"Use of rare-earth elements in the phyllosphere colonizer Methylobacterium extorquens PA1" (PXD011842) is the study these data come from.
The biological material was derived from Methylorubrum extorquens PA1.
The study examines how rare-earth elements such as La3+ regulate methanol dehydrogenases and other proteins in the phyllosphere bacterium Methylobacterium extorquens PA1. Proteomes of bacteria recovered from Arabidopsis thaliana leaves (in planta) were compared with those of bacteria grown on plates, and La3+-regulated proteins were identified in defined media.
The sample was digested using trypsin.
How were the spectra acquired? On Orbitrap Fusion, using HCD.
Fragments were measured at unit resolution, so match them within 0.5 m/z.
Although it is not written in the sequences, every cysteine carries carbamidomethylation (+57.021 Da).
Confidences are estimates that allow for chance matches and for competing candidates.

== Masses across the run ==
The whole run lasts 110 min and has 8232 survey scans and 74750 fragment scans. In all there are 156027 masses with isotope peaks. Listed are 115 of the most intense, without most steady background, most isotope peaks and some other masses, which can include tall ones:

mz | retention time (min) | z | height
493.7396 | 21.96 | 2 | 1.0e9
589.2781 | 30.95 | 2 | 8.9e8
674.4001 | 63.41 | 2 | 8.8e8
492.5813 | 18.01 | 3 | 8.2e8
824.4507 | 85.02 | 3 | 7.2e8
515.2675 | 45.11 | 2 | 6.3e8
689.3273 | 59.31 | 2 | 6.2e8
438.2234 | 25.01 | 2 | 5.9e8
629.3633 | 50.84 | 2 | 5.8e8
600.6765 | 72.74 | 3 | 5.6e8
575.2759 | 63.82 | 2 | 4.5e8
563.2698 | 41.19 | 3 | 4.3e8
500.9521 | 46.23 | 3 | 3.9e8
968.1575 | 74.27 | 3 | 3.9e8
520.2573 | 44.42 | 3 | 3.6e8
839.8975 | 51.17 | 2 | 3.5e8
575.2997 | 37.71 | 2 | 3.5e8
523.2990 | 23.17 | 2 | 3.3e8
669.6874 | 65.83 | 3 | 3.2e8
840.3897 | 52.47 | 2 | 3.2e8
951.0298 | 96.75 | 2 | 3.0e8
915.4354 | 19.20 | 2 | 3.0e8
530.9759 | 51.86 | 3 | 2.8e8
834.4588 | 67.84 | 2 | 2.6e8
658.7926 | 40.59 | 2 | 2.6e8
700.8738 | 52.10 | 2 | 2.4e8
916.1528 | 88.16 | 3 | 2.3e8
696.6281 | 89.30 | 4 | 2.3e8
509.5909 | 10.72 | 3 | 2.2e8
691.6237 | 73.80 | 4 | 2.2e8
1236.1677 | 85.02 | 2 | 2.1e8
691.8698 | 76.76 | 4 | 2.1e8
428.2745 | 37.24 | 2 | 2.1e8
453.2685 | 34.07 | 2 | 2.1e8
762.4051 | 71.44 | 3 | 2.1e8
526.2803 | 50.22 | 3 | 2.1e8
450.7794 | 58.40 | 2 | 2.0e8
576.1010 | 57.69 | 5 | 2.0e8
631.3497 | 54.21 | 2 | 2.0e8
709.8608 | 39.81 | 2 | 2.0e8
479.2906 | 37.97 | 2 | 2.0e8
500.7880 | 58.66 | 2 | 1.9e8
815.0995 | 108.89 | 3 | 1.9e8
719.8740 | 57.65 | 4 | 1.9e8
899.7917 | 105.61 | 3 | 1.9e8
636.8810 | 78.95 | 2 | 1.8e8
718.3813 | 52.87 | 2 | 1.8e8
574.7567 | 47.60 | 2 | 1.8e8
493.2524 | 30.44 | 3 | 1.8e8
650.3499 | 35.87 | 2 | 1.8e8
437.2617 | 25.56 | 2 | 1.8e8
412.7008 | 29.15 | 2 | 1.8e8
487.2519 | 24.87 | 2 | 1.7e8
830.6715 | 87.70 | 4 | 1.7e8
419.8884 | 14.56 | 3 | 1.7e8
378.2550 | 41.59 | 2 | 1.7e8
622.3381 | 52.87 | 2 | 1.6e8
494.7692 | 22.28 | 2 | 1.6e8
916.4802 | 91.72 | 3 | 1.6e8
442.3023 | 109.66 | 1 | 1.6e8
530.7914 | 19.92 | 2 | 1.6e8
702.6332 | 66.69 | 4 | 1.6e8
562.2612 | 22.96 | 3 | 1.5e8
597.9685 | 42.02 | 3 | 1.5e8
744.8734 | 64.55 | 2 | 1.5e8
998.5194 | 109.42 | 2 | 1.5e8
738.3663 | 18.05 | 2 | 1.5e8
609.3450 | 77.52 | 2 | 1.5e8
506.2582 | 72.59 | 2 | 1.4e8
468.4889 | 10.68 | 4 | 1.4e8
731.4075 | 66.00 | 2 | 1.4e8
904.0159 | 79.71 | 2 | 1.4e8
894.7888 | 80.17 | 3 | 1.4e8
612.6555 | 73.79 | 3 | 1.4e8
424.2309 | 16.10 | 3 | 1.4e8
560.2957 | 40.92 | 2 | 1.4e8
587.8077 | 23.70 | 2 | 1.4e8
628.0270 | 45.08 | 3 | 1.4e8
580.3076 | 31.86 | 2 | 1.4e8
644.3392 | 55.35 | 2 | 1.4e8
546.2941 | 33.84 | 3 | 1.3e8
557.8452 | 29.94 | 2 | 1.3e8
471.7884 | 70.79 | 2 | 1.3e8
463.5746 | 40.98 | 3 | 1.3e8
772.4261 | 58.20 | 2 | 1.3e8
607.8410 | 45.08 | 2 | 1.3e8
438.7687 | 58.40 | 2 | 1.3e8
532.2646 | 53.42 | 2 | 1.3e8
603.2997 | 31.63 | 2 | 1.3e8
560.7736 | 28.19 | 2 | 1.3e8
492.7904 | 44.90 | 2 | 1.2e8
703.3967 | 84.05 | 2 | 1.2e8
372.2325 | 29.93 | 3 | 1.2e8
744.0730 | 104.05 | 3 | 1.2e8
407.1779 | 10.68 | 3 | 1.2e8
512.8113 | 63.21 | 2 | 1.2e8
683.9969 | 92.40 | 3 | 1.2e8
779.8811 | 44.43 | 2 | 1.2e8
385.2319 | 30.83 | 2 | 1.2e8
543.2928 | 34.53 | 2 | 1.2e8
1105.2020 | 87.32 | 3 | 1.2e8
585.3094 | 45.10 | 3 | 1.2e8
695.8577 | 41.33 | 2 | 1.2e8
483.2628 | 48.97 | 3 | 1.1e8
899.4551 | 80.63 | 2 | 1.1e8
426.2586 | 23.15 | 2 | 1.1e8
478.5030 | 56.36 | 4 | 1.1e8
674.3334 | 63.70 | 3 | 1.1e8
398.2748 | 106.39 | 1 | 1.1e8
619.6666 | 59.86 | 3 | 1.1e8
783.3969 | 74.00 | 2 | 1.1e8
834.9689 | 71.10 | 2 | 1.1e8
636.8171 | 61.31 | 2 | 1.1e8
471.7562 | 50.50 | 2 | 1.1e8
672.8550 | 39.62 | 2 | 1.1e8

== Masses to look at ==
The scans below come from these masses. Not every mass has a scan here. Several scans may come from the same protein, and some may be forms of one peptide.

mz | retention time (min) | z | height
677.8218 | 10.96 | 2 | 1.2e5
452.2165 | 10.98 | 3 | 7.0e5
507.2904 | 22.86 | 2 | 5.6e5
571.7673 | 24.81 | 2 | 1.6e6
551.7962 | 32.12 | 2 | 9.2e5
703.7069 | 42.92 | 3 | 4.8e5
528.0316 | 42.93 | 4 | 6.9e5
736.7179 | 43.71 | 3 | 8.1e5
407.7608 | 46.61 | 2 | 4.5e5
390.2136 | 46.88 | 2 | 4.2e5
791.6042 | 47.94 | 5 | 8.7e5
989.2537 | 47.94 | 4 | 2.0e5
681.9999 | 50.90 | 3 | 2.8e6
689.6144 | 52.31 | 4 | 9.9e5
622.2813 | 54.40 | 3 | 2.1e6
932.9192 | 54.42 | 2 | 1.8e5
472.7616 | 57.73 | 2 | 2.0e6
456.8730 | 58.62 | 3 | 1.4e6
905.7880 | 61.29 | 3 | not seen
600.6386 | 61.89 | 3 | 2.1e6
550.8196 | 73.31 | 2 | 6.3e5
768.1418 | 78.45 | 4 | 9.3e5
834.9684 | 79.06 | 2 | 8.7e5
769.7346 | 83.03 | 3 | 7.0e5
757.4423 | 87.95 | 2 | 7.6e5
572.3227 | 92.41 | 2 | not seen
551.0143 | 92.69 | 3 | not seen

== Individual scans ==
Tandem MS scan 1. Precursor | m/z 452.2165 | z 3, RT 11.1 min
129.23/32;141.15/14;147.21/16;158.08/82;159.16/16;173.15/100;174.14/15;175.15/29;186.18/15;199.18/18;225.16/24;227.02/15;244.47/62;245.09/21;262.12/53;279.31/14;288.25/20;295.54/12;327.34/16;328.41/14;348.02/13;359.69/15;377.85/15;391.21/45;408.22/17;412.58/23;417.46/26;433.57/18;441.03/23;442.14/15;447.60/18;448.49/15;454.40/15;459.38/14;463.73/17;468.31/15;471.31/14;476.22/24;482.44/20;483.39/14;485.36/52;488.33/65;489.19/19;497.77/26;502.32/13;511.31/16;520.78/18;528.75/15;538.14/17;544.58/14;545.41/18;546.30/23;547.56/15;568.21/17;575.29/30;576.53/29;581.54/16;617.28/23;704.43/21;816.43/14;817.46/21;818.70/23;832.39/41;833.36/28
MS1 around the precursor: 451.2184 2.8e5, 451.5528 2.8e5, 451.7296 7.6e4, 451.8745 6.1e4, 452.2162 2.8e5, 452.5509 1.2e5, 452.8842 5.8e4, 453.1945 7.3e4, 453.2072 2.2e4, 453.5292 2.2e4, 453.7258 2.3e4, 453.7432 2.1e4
Sequence: NALSHGAESPESR (prob. 0.99)
Peak labels: 158.08 (a2+); 175.15 (y1+); 186.18 (b2+); 262.12 (y2+); 391.21 (y3+); 485.36 (y9++); 488.33 (y4+); 489.19 (y4+ 13C); 528.75 (y10++); 547.56 (b11++); 575.29 (y5+); 704.43 (y6+); 832.39 (y8+); 833.36 (y8+ 13C)

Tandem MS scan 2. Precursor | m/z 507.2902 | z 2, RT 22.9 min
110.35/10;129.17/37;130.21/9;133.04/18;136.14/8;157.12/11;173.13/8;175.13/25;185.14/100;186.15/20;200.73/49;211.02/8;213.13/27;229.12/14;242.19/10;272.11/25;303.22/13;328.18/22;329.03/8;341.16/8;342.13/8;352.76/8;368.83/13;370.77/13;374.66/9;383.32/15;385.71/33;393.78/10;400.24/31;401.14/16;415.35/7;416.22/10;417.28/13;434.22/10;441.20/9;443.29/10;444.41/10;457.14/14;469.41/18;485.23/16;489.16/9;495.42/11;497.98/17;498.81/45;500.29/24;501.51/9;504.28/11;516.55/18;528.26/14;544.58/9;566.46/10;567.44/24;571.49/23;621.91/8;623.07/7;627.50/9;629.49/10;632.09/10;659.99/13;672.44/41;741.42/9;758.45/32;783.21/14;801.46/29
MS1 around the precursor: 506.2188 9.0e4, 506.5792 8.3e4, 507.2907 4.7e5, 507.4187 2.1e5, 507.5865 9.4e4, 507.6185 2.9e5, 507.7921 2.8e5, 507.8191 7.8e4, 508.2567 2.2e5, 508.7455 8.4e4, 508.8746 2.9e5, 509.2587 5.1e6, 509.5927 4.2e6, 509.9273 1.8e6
Sequence: LSAGAKVDPR (prob. 0.40) or ETGPLVLER (prob. 0.05)
The evidence is split between these peptides.
Peak labels, taking the likeliest candidate: 157.12 (y1-H2O+); 173.13 (a2+); 175.13 (y1+); 272.11 (y2+ or b3+); 400.24 (b5+); 528.26 (b6+); 627.50 (b7+)

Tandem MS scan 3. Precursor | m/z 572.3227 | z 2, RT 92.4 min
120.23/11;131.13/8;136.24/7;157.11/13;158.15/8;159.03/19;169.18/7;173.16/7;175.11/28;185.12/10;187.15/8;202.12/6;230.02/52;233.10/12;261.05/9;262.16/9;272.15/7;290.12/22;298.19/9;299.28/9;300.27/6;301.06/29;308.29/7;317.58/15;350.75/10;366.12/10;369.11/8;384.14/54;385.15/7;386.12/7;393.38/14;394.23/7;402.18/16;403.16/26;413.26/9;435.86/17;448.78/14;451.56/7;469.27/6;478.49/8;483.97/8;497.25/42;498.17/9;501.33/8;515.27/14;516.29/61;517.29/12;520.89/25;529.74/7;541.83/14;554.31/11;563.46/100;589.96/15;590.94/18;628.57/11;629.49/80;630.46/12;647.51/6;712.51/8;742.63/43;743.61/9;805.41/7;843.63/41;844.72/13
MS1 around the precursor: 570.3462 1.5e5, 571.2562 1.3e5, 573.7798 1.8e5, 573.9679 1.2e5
Sequence: [Carbamyl]-DAATLIILDR (prob. 0.90)
Peak labels: 131.13 (a1+); 157.11 (y1-H2O+); 159.03 (b1+); 175.11 (y1+); 202.12 (a2+); 230.02 (b2+); 272.15 (y2-H2O+); 290.12 (y2+); 301.06 (b3+); 384.14 (b4-H2O+); 402.18 (b4+); 403.16 (y3+); 497.25 (b5-H2O+); 498.17 (b5-H2O+ 13C); 515.27 (b5+); 516.29 (y4+); 517.29 (y4+ 13C); 563.46 (precursor-H2O++); 629.49 (y5+); 630.46 (y5+ 13C); 742.63 (y6+); 743.61 (y6+ 13C); 843.63 (y7+); 844.72 (y7+ 13C)

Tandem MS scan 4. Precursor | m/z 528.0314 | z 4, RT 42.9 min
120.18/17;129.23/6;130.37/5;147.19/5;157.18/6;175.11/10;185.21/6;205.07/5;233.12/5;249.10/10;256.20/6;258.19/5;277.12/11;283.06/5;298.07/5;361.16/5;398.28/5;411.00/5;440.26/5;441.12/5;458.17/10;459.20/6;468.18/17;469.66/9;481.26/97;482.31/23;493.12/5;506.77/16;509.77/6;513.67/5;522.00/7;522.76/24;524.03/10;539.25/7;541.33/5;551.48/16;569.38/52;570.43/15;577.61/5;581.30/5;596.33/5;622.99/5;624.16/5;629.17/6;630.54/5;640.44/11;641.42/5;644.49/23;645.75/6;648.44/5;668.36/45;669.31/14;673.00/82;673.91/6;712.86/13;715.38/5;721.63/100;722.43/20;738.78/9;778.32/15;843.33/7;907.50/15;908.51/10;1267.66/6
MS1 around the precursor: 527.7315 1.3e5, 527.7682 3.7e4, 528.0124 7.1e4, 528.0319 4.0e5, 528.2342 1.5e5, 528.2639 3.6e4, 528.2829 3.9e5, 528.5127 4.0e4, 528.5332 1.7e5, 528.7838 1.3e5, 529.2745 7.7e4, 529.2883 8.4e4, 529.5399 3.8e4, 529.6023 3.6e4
Sequence: RVPDTVPGGADETEVAALRR (prob. 0.99)
Peak labels: 175.11 (y1+); 256.20 (b2+); 258.19 (y4++); 458.17 (y8++); 468.18 (b4+); 481.26 (y14+++); 522.76 (y9++); 541.33 (a5+); 569.38 (b5+); 570.43 (b5+ 13C); 644.49 (y12++); 648.44 (b13++); 668.36 (b6+); 669.31 (b6+ 13C); 673.00 (y13++); 721.63 (y14++)

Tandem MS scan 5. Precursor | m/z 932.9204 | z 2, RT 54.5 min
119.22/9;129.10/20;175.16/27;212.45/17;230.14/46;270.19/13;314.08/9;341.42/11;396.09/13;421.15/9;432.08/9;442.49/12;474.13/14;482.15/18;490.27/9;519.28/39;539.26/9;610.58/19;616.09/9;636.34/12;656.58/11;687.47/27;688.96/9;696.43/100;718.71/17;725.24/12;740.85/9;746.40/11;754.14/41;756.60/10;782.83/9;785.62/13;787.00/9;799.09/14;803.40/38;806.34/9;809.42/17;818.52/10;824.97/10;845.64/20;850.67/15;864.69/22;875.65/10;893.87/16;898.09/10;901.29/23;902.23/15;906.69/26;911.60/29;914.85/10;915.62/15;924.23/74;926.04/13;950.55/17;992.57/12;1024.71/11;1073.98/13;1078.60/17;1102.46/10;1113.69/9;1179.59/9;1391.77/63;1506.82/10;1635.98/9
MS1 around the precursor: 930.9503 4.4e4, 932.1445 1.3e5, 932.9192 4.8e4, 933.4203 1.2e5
Sequence: TQEDPDTQFFHACLR (prob. 0.99)
Peak labels: 175.16 (y1+); 230.14 (b2+); 270.19 (y2-H2O+); 474.13 (b4+); 519.28 (y4+); 687.47 (y11-H2O++); 696.43 (y11++); 754.14 (y12++); 803.40 (y6+); 818.52 (y13++); 924.23 (precursor-H2O++); 950.55 (y7+); 1078.60 (y8+); 1179.59 (y9+); 1391.77 (y11+); 1506.82 (y12+)

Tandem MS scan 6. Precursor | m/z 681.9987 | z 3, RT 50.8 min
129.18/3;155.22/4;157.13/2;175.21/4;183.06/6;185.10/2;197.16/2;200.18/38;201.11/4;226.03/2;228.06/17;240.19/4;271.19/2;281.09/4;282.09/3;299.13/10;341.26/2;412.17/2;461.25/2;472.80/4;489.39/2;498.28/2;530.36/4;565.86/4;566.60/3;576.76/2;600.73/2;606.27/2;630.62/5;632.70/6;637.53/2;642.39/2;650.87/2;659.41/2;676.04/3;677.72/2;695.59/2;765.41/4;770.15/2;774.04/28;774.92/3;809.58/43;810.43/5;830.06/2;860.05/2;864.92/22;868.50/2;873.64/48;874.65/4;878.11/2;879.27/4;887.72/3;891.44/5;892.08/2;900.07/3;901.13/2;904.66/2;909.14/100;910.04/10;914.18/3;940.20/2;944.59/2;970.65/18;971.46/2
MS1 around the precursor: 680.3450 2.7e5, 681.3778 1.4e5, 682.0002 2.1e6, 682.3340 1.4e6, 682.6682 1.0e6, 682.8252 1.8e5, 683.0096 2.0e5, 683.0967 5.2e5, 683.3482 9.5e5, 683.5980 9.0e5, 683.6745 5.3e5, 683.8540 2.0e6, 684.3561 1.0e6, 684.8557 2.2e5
Sequence: NLAQAWTEADREEQQVR (prob. 0.99)
Peak labels: 157.13 (y1-H2O+); 175.21 (y1+); 200.18 (a2+); 228.06 (b2+); 281.09 (b3-H2O+); 299.13 (b3+); 472.80 (y7++); 565.86 (y9++); 642.39 (y5-NH3+); 659.41 (y5+); 774.04 (y12++); 809.58 (y13++); 873.64 (y14++); 909.14 (y15++); 944.59 (y7+)

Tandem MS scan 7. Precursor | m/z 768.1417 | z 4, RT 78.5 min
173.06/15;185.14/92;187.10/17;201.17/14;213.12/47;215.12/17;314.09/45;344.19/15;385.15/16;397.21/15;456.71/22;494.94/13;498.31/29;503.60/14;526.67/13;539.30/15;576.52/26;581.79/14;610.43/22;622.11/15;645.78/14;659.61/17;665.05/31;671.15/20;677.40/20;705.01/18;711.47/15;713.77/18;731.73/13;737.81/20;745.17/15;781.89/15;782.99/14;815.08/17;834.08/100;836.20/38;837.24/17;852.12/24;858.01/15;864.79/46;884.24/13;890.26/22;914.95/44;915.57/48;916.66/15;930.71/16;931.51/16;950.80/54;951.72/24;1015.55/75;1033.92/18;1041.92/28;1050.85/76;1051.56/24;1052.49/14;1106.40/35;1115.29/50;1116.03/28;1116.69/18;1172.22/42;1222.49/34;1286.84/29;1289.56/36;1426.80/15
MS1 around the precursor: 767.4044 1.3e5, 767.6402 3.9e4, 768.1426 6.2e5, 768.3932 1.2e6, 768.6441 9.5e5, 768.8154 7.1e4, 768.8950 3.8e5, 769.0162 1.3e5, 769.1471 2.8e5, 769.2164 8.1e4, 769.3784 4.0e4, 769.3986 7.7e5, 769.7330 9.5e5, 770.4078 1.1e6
Sequence: IVTALETLEAEATGPFHPDAPKEAGTFEK (prob. 0.99)
Peak labels: 185.14 (a2+); 213.12 (b2+); 314.09 (b3+); 385.15 (b4+); 498.31 (b5+); 539.30 (y10++); 610.43 (y17+++); 815.08 (y23+++); 836.20 (y15++); 864.79 (y16++); 914.95 (y17++); 950.80 (y18++); 1050.85 (y20++); 1115.29 (y21++); 1222.49 (y23++); 1286.84 (y24++); 1289.56 (y12+); 1426.80 (y13+)

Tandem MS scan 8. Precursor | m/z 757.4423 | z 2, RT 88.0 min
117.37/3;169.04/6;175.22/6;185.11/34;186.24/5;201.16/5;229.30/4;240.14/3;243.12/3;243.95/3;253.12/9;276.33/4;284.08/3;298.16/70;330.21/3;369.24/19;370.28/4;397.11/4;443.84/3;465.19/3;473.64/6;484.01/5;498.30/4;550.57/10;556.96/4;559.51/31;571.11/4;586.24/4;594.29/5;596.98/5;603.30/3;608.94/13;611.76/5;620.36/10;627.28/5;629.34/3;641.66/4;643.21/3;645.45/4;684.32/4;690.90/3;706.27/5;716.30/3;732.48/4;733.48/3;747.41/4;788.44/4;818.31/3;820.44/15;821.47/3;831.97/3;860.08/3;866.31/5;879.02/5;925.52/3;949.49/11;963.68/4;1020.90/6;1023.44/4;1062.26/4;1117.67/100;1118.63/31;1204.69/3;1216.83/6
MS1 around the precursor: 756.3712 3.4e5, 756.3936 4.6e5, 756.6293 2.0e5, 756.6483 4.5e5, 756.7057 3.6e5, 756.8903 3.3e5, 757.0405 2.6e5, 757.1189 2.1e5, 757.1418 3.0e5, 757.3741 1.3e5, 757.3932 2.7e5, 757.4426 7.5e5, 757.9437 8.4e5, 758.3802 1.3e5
Sequence: LALVPAETVFGGLAR (prob. 0.99)
Peak labels: 175.22 (y1+); 185.11 (b2+); 298.16 (b3+); 369.24 (a4+); 550.57 (y11-H2O++); 559.51 (y11++); 603.30 (y6-NH3+); 608.94 (y12++); 620.36 (y6+); 820.44 (y8+); 821.47 (y8+ 13C); 949.49 (y9+); 1117.67 (y11+); 1118.63 (y11+ 13C); 1216.83 (y12+)

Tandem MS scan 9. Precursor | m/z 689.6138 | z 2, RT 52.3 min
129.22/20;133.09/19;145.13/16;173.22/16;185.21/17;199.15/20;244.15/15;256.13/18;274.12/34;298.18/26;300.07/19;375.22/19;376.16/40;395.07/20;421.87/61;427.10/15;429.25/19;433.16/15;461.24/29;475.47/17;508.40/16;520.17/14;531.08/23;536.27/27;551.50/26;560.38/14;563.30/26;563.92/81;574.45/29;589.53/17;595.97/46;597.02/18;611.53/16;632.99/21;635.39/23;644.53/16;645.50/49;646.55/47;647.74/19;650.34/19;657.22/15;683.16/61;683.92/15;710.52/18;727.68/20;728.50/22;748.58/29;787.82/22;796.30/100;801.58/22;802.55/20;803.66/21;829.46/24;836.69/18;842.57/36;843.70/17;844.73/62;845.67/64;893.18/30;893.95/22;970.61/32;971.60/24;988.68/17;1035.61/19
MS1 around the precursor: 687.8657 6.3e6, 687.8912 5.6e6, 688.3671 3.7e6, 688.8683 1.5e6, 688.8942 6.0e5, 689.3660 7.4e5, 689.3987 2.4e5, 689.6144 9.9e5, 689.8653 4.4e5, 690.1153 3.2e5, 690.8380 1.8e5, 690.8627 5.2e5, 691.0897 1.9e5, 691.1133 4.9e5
Sequence: unassigned

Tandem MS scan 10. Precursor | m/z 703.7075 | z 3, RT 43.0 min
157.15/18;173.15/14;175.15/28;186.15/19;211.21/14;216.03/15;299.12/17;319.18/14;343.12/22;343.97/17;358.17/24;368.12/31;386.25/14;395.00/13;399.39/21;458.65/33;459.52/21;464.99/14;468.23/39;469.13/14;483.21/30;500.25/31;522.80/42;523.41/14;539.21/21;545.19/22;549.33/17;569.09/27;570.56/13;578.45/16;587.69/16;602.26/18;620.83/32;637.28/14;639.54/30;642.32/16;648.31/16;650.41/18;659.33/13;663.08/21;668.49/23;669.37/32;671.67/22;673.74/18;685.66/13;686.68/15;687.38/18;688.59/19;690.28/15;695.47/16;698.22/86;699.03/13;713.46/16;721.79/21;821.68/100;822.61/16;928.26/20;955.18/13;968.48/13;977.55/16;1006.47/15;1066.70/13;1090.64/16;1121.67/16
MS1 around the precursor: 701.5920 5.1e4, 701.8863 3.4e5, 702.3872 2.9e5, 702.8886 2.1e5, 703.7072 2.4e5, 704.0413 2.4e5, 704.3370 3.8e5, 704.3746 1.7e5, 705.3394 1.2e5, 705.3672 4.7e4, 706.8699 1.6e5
Same neutral mass as scan 4, in a different charge state and at about the same time. Recurring here: scan 4's b4+, b13++, y1+, y8++, y9++ and y14++.
Sequence: RVPDTVPGGADETEVAALRR (prob. 0.90)
Peak labels: 175.15 (y1+); 458.65 (y8++); 468.23 (b4+); 469.13 (b4+ 13C); 522.80 (y9++); 648.31 (b13++); 650.41 (b6-H2O+); 668.49 (b6+ or y6-NH3+); 721.79 (y14++); 821.68 (y16++)

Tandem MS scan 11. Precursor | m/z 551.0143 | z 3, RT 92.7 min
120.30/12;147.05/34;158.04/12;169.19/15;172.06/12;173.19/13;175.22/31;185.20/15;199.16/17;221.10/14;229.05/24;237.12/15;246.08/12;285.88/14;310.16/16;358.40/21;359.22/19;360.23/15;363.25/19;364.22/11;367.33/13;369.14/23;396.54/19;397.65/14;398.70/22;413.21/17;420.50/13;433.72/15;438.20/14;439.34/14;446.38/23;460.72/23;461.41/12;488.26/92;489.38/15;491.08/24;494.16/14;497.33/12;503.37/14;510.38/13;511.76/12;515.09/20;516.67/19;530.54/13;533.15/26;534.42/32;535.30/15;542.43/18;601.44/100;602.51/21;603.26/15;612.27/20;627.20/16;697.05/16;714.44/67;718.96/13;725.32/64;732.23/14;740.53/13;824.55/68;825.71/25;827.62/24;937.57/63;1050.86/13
Sequence: LRQLVDVLLLEIAR (prob. 0.99)
Peak labels: 175.22 (y1+); 246.08 (y2+); 363.25 (b6++); 488.26 (y4+); 489.38 (y4+ 13C); 601.44 (y5+); 602.51 (y5+ 13C); 714.44 (y6+); 725.32 (b6+); 824.55 (b7+); 825.71 (b7+ 13C); 827.62 (y7+); 937.57 (b8+); 1050.86 (b9+)

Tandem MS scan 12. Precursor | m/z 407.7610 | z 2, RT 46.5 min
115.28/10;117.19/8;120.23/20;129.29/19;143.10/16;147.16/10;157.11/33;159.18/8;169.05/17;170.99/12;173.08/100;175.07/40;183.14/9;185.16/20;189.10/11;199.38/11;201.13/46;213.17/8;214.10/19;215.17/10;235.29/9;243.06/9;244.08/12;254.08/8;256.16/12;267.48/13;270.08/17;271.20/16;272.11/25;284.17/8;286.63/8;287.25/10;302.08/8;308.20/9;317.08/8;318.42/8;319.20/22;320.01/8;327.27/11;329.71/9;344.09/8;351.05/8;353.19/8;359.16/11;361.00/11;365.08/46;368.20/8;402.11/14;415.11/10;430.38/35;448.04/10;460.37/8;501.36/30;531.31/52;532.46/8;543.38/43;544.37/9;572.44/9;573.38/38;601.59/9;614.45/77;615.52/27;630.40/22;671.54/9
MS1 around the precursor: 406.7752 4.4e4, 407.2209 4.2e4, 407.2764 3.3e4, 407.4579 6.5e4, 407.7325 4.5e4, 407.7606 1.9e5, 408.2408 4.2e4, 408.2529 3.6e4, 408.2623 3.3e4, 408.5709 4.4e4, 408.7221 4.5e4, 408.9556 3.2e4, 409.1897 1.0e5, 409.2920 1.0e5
Sequence: SLALAAIR (prob. 0.95)
Peak labels: 157.11 (y1-H2O+); 173.08 (a2+); 175.07 (y1+); 183.14 (b2-H2O+); 201.13 (b2+); 244.08 (a3+); 254.08 (b3-H2O+); 272.11 (b3+); 359.16 (y3+); 368.20 (b4-NH3+); 430.38 (y4+); 543.38 (y5+); 544.37 (y5+ 13C); 614.45 (y6+); 615.52 (y6+ 13C)

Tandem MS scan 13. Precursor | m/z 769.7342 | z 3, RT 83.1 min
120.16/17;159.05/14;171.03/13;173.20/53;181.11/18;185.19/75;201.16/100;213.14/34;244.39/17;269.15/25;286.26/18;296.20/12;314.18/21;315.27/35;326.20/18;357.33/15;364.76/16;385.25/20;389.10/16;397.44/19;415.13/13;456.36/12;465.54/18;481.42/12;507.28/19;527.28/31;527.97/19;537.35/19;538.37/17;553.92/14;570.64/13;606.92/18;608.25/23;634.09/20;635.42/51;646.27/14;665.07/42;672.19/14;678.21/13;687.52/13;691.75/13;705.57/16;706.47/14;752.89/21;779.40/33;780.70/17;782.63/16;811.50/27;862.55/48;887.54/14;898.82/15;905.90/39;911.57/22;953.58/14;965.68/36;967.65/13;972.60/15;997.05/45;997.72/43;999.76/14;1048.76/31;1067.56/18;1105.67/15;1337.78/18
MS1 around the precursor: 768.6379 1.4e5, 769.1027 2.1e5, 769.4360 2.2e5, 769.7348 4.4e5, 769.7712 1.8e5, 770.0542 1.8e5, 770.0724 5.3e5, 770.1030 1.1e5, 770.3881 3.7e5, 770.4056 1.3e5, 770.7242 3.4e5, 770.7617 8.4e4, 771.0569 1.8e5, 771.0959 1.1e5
Relative to scan 7, the neutral mass is about 762.36 Da lighter. Shared peaks include scan 7's b2+, b3+ and b4+. Shifted by that mass, divided by the ion's charge: scan 7's y12+ to 527.28 (y5+ here), y24++ to 905.90 (y17++ here).
Sequence: IVTALETLEAEATGPFHPDAPK (prob. 0.99)
Peak labels: 120.16 (immonium F); 185.19 (a2+); 213.14 (b2+); 286.26 (a3+); 296.20 (b3-H2O+); 314.18 (b3+); 315.27 (y3+); 385.25 (b4+); 527.28 (y5+); 634.09 (y12++); 672.19 (b13++); 811.50 (y7+); 905.90 (y17++); 965.68 (y9+); 997.05 (b19++); 997.72 (y19++); 1337.78 (y13+)

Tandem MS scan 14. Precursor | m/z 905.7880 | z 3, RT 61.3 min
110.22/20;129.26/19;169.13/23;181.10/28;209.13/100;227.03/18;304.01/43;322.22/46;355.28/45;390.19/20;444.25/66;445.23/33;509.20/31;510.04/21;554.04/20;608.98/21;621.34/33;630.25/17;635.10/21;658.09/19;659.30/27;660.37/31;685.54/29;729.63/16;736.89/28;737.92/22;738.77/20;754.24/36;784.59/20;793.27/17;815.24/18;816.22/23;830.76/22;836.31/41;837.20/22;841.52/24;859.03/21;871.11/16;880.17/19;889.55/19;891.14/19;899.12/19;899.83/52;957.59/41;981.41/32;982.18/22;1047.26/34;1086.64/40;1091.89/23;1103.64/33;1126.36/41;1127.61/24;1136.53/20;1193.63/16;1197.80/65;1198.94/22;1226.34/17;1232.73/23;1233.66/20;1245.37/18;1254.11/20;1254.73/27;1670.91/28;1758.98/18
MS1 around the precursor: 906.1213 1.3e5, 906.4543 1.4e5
Sequence: HAISTIMPGHPVQLFEPDETAPEKA (prob. 0.99)
Peak labels: 181.10 (a2+); 209.13 (b2+); 322.22 (b3+); 444.25 (y4+); 621.34 (b12++); 685.54 (b13++); 754.24 (b7+); 836.31 (y15++); 871.11 (b16-H2O++); 880.17 (b16++); 899.83 (precursor-H2O+++); 957.59 (y9+); 981.41 (y18++); 1047.26 (y19++); 1086.64 (y10+); 1103.64 (y20++); 1127.61 (b21-H2O++); 1136.53 (b21++); 1197.80 (y22++); 1245.37 (y23-H2O++); 1254.11 (y23++); 1670.91 (y15+); 1758.98 (b16+)

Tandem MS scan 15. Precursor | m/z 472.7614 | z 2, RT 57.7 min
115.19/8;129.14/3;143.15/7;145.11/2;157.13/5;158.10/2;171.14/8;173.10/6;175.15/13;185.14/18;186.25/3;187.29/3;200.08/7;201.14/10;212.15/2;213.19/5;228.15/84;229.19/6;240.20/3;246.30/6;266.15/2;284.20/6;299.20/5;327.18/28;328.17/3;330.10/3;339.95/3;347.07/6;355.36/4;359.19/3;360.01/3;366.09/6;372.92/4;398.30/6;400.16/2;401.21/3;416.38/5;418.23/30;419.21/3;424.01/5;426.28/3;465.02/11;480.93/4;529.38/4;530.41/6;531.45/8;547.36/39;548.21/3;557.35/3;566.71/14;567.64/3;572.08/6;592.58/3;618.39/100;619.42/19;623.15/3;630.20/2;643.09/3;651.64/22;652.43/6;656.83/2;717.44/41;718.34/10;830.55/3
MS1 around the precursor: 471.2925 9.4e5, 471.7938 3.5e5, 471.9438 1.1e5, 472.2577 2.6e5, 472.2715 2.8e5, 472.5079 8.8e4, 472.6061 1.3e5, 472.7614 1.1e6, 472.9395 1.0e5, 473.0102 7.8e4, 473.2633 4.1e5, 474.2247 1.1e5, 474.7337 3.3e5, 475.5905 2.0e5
Sequence: ARVAEAEAK (prob. 0.50)
Peak labels: 129.14 (y1-H2O+); 201.14 (y2-NH3+); 228.15 (b2+); 299.20 (a3+); 327.18 (b3+); 347.07 (y3+); 398.30 (b4+); 401.21 (y4-NH3+); 418.23 (y4+); 419.21 (y4+ 13C); 547.36 (y5+); 548.21 (y5+ 13C); 618.39 (y6+); 619.42 (y6+ 13C); 717.44 (y7+); 718.34 (y7+ 13C)

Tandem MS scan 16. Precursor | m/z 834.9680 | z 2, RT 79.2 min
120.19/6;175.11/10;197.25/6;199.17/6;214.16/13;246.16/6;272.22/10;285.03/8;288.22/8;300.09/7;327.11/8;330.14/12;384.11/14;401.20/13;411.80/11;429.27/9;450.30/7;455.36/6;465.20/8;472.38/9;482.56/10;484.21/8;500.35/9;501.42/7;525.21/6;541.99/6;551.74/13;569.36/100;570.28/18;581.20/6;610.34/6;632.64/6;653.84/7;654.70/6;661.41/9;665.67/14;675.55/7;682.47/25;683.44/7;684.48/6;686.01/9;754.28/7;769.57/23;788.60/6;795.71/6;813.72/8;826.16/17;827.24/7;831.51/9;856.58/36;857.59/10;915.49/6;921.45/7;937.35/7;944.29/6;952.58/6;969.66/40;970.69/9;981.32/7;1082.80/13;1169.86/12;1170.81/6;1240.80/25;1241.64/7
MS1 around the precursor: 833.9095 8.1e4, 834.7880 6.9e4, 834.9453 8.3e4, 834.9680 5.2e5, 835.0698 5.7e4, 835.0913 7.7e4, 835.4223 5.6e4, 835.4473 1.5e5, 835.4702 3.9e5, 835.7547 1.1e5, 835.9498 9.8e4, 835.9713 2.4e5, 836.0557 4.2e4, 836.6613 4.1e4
Sequence: TGGNVASILSSLPPTVR (prob. 0.99)
Peak labels: 175.11 (y1+); 199.17 (b3-NH3+); 330.14 (b4+); 401.20 (a5+); 429.27 (b5+); 455.36 (y4-NH3+); 472.38 (y4+); 500.35 (b6+); 541.99 (y10++); 569.36 (y5+ or b7-H2O+); 682.47 (y6+); 769.57 (y7+); 826.16 (precursor-H2O++); 856.58 (y8+); 857.59 (y8+ 13C); 952.58 (y9-NH3+); 969.66 (y9+); 970.69 (y9+ 13C); 1082.80 (y10+); 1169.86 (y11+); 1170.81 (y11+ 13C); 1240.80 (y12+); 1241.64 (y12+ 13C)

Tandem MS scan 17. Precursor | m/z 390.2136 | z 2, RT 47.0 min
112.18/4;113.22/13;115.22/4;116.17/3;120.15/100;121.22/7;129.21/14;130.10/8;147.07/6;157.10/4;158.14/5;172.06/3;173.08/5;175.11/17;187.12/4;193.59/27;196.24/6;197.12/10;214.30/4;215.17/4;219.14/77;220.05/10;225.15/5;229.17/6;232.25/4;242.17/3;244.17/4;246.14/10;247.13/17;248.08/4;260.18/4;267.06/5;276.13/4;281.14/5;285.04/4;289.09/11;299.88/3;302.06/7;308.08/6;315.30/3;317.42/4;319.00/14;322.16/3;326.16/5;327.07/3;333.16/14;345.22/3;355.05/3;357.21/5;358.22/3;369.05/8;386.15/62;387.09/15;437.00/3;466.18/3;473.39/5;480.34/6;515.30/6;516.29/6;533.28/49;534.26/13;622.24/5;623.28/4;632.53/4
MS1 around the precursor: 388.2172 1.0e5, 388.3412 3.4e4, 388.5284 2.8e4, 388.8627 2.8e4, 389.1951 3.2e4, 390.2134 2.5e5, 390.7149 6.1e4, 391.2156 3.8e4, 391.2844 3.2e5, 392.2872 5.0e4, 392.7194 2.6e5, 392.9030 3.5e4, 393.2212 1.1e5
Sequence: FVFPGGR (prob. 0.95)
Peak labels: 157.10 (y1-H2O+); 175.11 (y1+); 193.59 (y4++); 219.14 (a2+); 229.17 (b2-H2O+); 232.25 (y2+); 247.13 (b2+); 289.09 (y3+); 386.15 (y4+); 387.09 (y4+ 13C); 533.28 (y5+); 534.26 (y5+ 13C)

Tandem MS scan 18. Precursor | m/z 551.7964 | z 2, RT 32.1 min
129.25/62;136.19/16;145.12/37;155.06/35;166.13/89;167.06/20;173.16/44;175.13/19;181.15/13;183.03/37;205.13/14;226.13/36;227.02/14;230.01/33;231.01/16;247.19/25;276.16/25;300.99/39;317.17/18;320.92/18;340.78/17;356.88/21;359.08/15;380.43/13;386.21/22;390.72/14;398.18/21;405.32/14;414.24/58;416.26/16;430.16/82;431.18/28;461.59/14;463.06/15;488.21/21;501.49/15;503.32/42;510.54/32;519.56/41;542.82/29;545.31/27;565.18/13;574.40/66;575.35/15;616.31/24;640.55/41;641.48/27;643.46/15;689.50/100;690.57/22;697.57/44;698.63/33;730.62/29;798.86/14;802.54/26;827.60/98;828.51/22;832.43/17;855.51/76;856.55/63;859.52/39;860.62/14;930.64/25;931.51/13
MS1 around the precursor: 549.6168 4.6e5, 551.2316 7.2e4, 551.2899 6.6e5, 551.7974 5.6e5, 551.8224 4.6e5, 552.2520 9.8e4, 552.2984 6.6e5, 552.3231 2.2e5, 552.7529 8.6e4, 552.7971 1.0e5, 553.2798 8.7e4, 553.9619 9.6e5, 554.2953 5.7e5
Sequence: ATAGLDASVAAR (prob. 0.99)
Peak labels: 145.12 (a2+); 155.06 (b2-H2O+); 173.16 (b2+); 175.13 (y1+); 226.13 (b3-H2O+); 317.17 (y3+); 386.21 (a5+); 414.24 (b5+); 416.26 (y4+); 503.32 (y5+); 542.82 (precursor-H2O++); 574.40 (y6+); 575.35 (y6+ 13C); 689.50 (y7+); 690.57 (y7+ 13C); 802.54 (y8+); 859.52 (y9+); 860.62 (y9+ 13C); 930.64 (y10+); 931.51 (y10+ 13C)

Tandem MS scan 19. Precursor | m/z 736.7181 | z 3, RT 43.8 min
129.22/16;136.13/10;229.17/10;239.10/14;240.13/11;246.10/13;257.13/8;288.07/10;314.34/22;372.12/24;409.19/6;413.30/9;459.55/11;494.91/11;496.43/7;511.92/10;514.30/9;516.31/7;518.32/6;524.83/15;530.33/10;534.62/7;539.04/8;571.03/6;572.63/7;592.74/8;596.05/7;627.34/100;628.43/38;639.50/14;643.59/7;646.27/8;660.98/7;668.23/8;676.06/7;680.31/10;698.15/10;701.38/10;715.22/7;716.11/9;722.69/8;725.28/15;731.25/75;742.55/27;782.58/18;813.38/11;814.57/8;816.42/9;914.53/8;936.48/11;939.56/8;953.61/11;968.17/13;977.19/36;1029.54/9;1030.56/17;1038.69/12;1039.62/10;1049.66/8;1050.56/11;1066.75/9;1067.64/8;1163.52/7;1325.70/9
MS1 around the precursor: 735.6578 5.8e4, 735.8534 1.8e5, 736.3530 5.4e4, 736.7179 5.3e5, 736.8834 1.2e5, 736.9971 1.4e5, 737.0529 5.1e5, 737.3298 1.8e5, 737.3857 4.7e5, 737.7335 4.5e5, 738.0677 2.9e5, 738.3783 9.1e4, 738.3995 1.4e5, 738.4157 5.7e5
Sequence: QQPVRGEGTLIDTADPGVQAR (prob. 0.99)
Peak labels: 129.22 (b2++); 229.17 (a2+ or y2-NH3+); 239.10 (b2-H2O+); 246.10 (y2+); 257.13 (b2+); 314.34 (y6++); 524.83 (b10-H2O++); 530.33 (y5+); 627.34 (y6+); 782.58 (b15-H2O++); 813.38 (y8+); 914.53 (y9+); 936.48 (b9-NH3+); 953.61 (b9+); 1029.54 (y10+)

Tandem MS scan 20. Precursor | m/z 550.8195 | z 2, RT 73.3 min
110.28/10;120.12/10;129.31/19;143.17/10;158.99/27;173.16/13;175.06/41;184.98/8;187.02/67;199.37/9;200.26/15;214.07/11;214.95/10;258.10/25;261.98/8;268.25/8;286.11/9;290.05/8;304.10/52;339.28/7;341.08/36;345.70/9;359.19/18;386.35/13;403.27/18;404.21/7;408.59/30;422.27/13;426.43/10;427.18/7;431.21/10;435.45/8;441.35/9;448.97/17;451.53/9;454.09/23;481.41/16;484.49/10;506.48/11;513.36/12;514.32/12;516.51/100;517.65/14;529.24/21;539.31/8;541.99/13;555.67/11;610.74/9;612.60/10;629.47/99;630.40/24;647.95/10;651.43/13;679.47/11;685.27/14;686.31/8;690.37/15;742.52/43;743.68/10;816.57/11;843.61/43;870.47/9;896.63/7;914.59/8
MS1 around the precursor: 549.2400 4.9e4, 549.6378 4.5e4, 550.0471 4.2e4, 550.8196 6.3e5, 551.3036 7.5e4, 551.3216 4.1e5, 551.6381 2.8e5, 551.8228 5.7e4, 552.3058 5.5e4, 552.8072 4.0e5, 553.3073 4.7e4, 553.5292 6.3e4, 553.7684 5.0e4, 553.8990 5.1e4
Against scan 3, this peptide measures about 43.01 Da lighter. Recurring here: scan 3's y1+, y2+, y3+, y4+, y5+, y6+ and y7+. Shifted by that mass: that scan's b2+ to 187.02, b3+ to 258.10, b4+ to 359.19.
Sequence: DAATLIILDR (prob. 0.99)
Peak labels: 175.06 (y1+); 187.02 (b2+); 258.10 (b3+); 290.05 (y2+); 341.08 (b4-H2O+); 359.19 (b4+); 403.27 (y3+); 422.27 (y7++); 516.51 (y4+); 517.65 (y4+ 13C); 541.99 (precursor-H2O++); 629.47 (y5+); 630.40 (y5+ 13C); 742.52 (y6+); 743.68 (y6+ 13C); 843.61 (y7+); 896.63 (y8-H2O+); 914.59 (y8+)

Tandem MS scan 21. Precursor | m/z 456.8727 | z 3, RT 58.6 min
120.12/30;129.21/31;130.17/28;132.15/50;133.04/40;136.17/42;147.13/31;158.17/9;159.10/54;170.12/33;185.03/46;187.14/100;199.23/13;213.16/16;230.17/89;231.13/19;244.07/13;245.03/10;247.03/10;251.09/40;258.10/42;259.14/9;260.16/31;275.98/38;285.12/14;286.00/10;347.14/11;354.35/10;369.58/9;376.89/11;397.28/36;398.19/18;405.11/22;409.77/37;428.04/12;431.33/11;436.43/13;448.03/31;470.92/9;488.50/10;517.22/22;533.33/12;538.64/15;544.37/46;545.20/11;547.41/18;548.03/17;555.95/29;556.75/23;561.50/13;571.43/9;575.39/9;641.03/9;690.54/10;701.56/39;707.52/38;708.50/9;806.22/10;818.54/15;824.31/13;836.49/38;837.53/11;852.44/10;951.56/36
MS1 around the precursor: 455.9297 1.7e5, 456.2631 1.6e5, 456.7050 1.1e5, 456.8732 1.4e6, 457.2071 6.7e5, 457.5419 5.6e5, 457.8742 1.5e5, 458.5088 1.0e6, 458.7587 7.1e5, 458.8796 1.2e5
Sequence: AWCDEYFHLK (prob. 0.99)
Peak labels: 120.12 (immonium F); 129.21 (y1-H2O+); 136.17 (immonium Y); 147.13 (y1+); 159.10 (immonium W); 199.23 (y3++); 230.17 (a2+); 258.10 (b2+); 260.16 (y2+); 354.35 (y5++); 397.28 (y3+); 533.33 (b4+); 544.37 (y4+); 545.20 (y4+ 13C); 707.52 (y5+); 708.50 (y5+ 13C); 836.49 (y6+); 837.53 (y6+ 13C); 951.56 (y7+)

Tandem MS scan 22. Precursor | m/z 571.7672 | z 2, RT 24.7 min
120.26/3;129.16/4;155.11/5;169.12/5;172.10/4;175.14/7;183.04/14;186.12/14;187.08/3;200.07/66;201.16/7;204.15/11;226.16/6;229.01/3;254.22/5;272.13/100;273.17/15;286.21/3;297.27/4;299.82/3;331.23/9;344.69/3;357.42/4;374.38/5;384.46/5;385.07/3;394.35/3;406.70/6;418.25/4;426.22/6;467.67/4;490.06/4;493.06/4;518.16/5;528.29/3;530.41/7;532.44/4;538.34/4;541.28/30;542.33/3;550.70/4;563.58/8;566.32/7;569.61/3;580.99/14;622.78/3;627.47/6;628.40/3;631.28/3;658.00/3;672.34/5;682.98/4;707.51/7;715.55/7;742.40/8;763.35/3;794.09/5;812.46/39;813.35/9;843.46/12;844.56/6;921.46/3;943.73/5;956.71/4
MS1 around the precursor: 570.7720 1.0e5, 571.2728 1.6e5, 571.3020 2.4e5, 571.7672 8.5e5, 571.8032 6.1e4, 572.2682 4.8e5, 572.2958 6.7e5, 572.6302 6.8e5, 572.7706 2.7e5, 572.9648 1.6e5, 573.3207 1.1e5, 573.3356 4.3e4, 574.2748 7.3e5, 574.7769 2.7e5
Sequence: AQMPGAAEDPR (prob. 0.99)
Peak labels: 172.10 (a2+); 175.14 (y1+); 183.04 (b2-NH3+); 200.07 (b2+); 254.22 (y2-H2O+); 272.13 (y2+); 331.23 (b3+); 538.34 (b6-H2O+); 627.47 (b7+); 628.40 (b7+ 13C); 812.46 (y8+); 813.35 (y8+ 13C); 843.46 (a9+)

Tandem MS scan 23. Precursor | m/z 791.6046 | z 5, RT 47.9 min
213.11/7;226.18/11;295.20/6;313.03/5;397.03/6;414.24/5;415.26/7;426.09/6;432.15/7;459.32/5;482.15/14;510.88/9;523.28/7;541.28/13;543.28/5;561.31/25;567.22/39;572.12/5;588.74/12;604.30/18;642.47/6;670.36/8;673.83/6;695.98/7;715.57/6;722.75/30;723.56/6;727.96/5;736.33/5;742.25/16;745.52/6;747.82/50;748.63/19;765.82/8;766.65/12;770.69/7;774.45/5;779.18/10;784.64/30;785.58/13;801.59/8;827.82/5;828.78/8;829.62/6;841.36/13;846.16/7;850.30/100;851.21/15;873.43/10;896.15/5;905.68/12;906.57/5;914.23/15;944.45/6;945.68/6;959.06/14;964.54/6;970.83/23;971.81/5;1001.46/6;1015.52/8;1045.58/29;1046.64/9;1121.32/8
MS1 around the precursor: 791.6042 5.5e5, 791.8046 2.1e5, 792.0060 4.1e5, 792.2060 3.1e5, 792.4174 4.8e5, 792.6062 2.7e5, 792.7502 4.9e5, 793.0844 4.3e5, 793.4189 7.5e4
Sequence: MRQEAEQATPQSLDQPDSDQPASPAATPRPVLLRPR (prob. 0.99)
Peak labels: 541.28 (y4+); 722.75 (y13++); 747.82 (y21+++); 784.64 (y22-H2O+++ or b14-H2O++); 801.59 (y15++); 828.78 (y23+++); 850.30 (y7+ or y16++); 873.43 (b7+); 914.23 (y17++); 944.45 (b8+); 970.83 (y27+++); 1015.52 (y19++); 1045.58 (b9+); 1046.64 (b9+ 13C); 1121.32 (y21++)

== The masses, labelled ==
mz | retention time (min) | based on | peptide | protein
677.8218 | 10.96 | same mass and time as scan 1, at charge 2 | NALSHGAESPESR | Chemotaxis protein CheA (A0A2N9AQA3)
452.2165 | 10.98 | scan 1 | NALSHGAESPESR | Chemotaxis protein CheA (A0A2N9AQA3)
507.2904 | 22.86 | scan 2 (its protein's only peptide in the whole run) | LSAGAKVDPR (only a guess) | Uncharacterized protein (A0A2N9AND8), if the peptide is right (rests on one peptide)
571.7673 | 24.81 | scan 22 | AQMPGAAEDPR | hemF
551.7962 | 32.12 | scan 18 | ATAGLDASVAAR | Uncharacterized protein (A0AAX3WGV3)
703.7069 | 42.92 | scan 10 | RVPDTVPGGADETEVAALRR | a variant or close relative of Chemotaxis protein CheA (A0A2N9AQA3)
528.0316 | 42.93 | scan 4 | RVPDTVPGGADETEVAALRR | a variant or close relative of Chemotaxis protein CheA (A0A2N9AQA3)
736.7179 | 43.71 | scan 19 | QQPVRGEGTLIDTADPGVQAR | Uncharacterized protein (A0AAX3WGV3)
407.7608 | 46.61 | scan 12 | SLALAAIR | NUDIX hydrolase (A0AAX3WQV2)
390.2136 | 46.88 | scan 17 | FVFPGGR | NUDIX hydrolase (A0AAX3WQV2)
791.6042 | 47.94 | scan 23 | MRQEAEQATPQSLDQPDSDQPASPAATPRPVLLRPR | NUDIX hydrolase (A0AAX3WQV2)
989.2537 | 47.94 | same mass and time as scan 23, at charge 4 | MRQEAEQATPQSLDQPDSDQPASPAATPRPVLLRPR | NUDIX hydrolase (A0AAX3WQV2)
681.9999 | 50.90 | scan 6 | NLAQAWTEADREEQQVR | hemF
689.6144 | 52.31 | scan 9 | not assigned | -
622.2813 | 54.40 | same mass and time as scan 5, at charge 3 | TQEDPDTQFFHACLR | hemF
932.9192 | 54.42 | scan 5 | TQEDPDTQFFHACLR | hemF
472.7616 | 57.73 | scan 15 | ARVAEAEAK (uncertain) | Lipopolysaccharide biosynthesis protein (A0AAX3WKA7), if the peptide is right
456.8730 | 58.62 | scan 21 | AWCDEYFHLK | hemF
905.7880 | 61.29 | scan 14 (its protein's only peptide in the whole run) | HAISTIMPGHPVQLFEPDETAPEKA | hfq (rests on one peptide)
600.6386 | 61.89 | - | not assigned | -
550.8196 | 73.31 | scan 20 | DAATLIILDR | NUDIX hydrolase (A0AAX3WQV2)
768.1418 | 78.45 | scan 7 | IVTALETLEAEATGPFHPDAPKEAGTFEK | hemF
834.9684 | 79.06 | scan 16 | TGGNVASILSSLPPTVR | hemF
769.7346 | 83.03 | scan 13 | IVTALETLEAEATGPFHPDAPK | hemF
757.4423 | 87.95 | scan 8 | LALVPAETVFGGLAR | Chemotaxis protein CheA (A0A2N9AQA3)
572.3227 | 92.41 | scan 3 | [Carbamyl]-DAATLIILDR | NUDIX hydrolase (A0AAX3WQV2)
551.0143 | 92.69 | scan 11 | LRQLVDVLLLEIAR | Uncharacterized protein (A0AAX3WGV3)

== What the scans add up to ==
- Scans 1, 4, 8 and 10: 3 peptides of Chemotaxis protein CheA (TK0001_2943, A0A2N9AQA3, Methylorubrum extorquens) or of its close relatives.
- Scans 3, 12, 17, 20 and 23: 4 peptides of NUDIX hydrolase (KEC54_13370, A0AAX3WQV2, Methylorubrum extorquens). These scans cover residues 1-46, 69-75 and 111-118 of its 257 residues.
- Scans 5, 6, 7, 13, 16, 21 and 22: 7 peptides of coproporphyrinogen oxidase (hemF, A0A2N9AY61, Methylorubrum extorquens). These scans cover residues 33-61, 107-117, 166-180, 197-206, 252-268 and 289-305 of its 307 residues.
- Scans 11, 18 and 19: 3 peptides of Uncharacterized protein (KEC54_25905, A0AAX3WGV3, Methylorubrum extorquens). These scans cover residues 45-56, 99-119 and 155-168 of its 182 residues.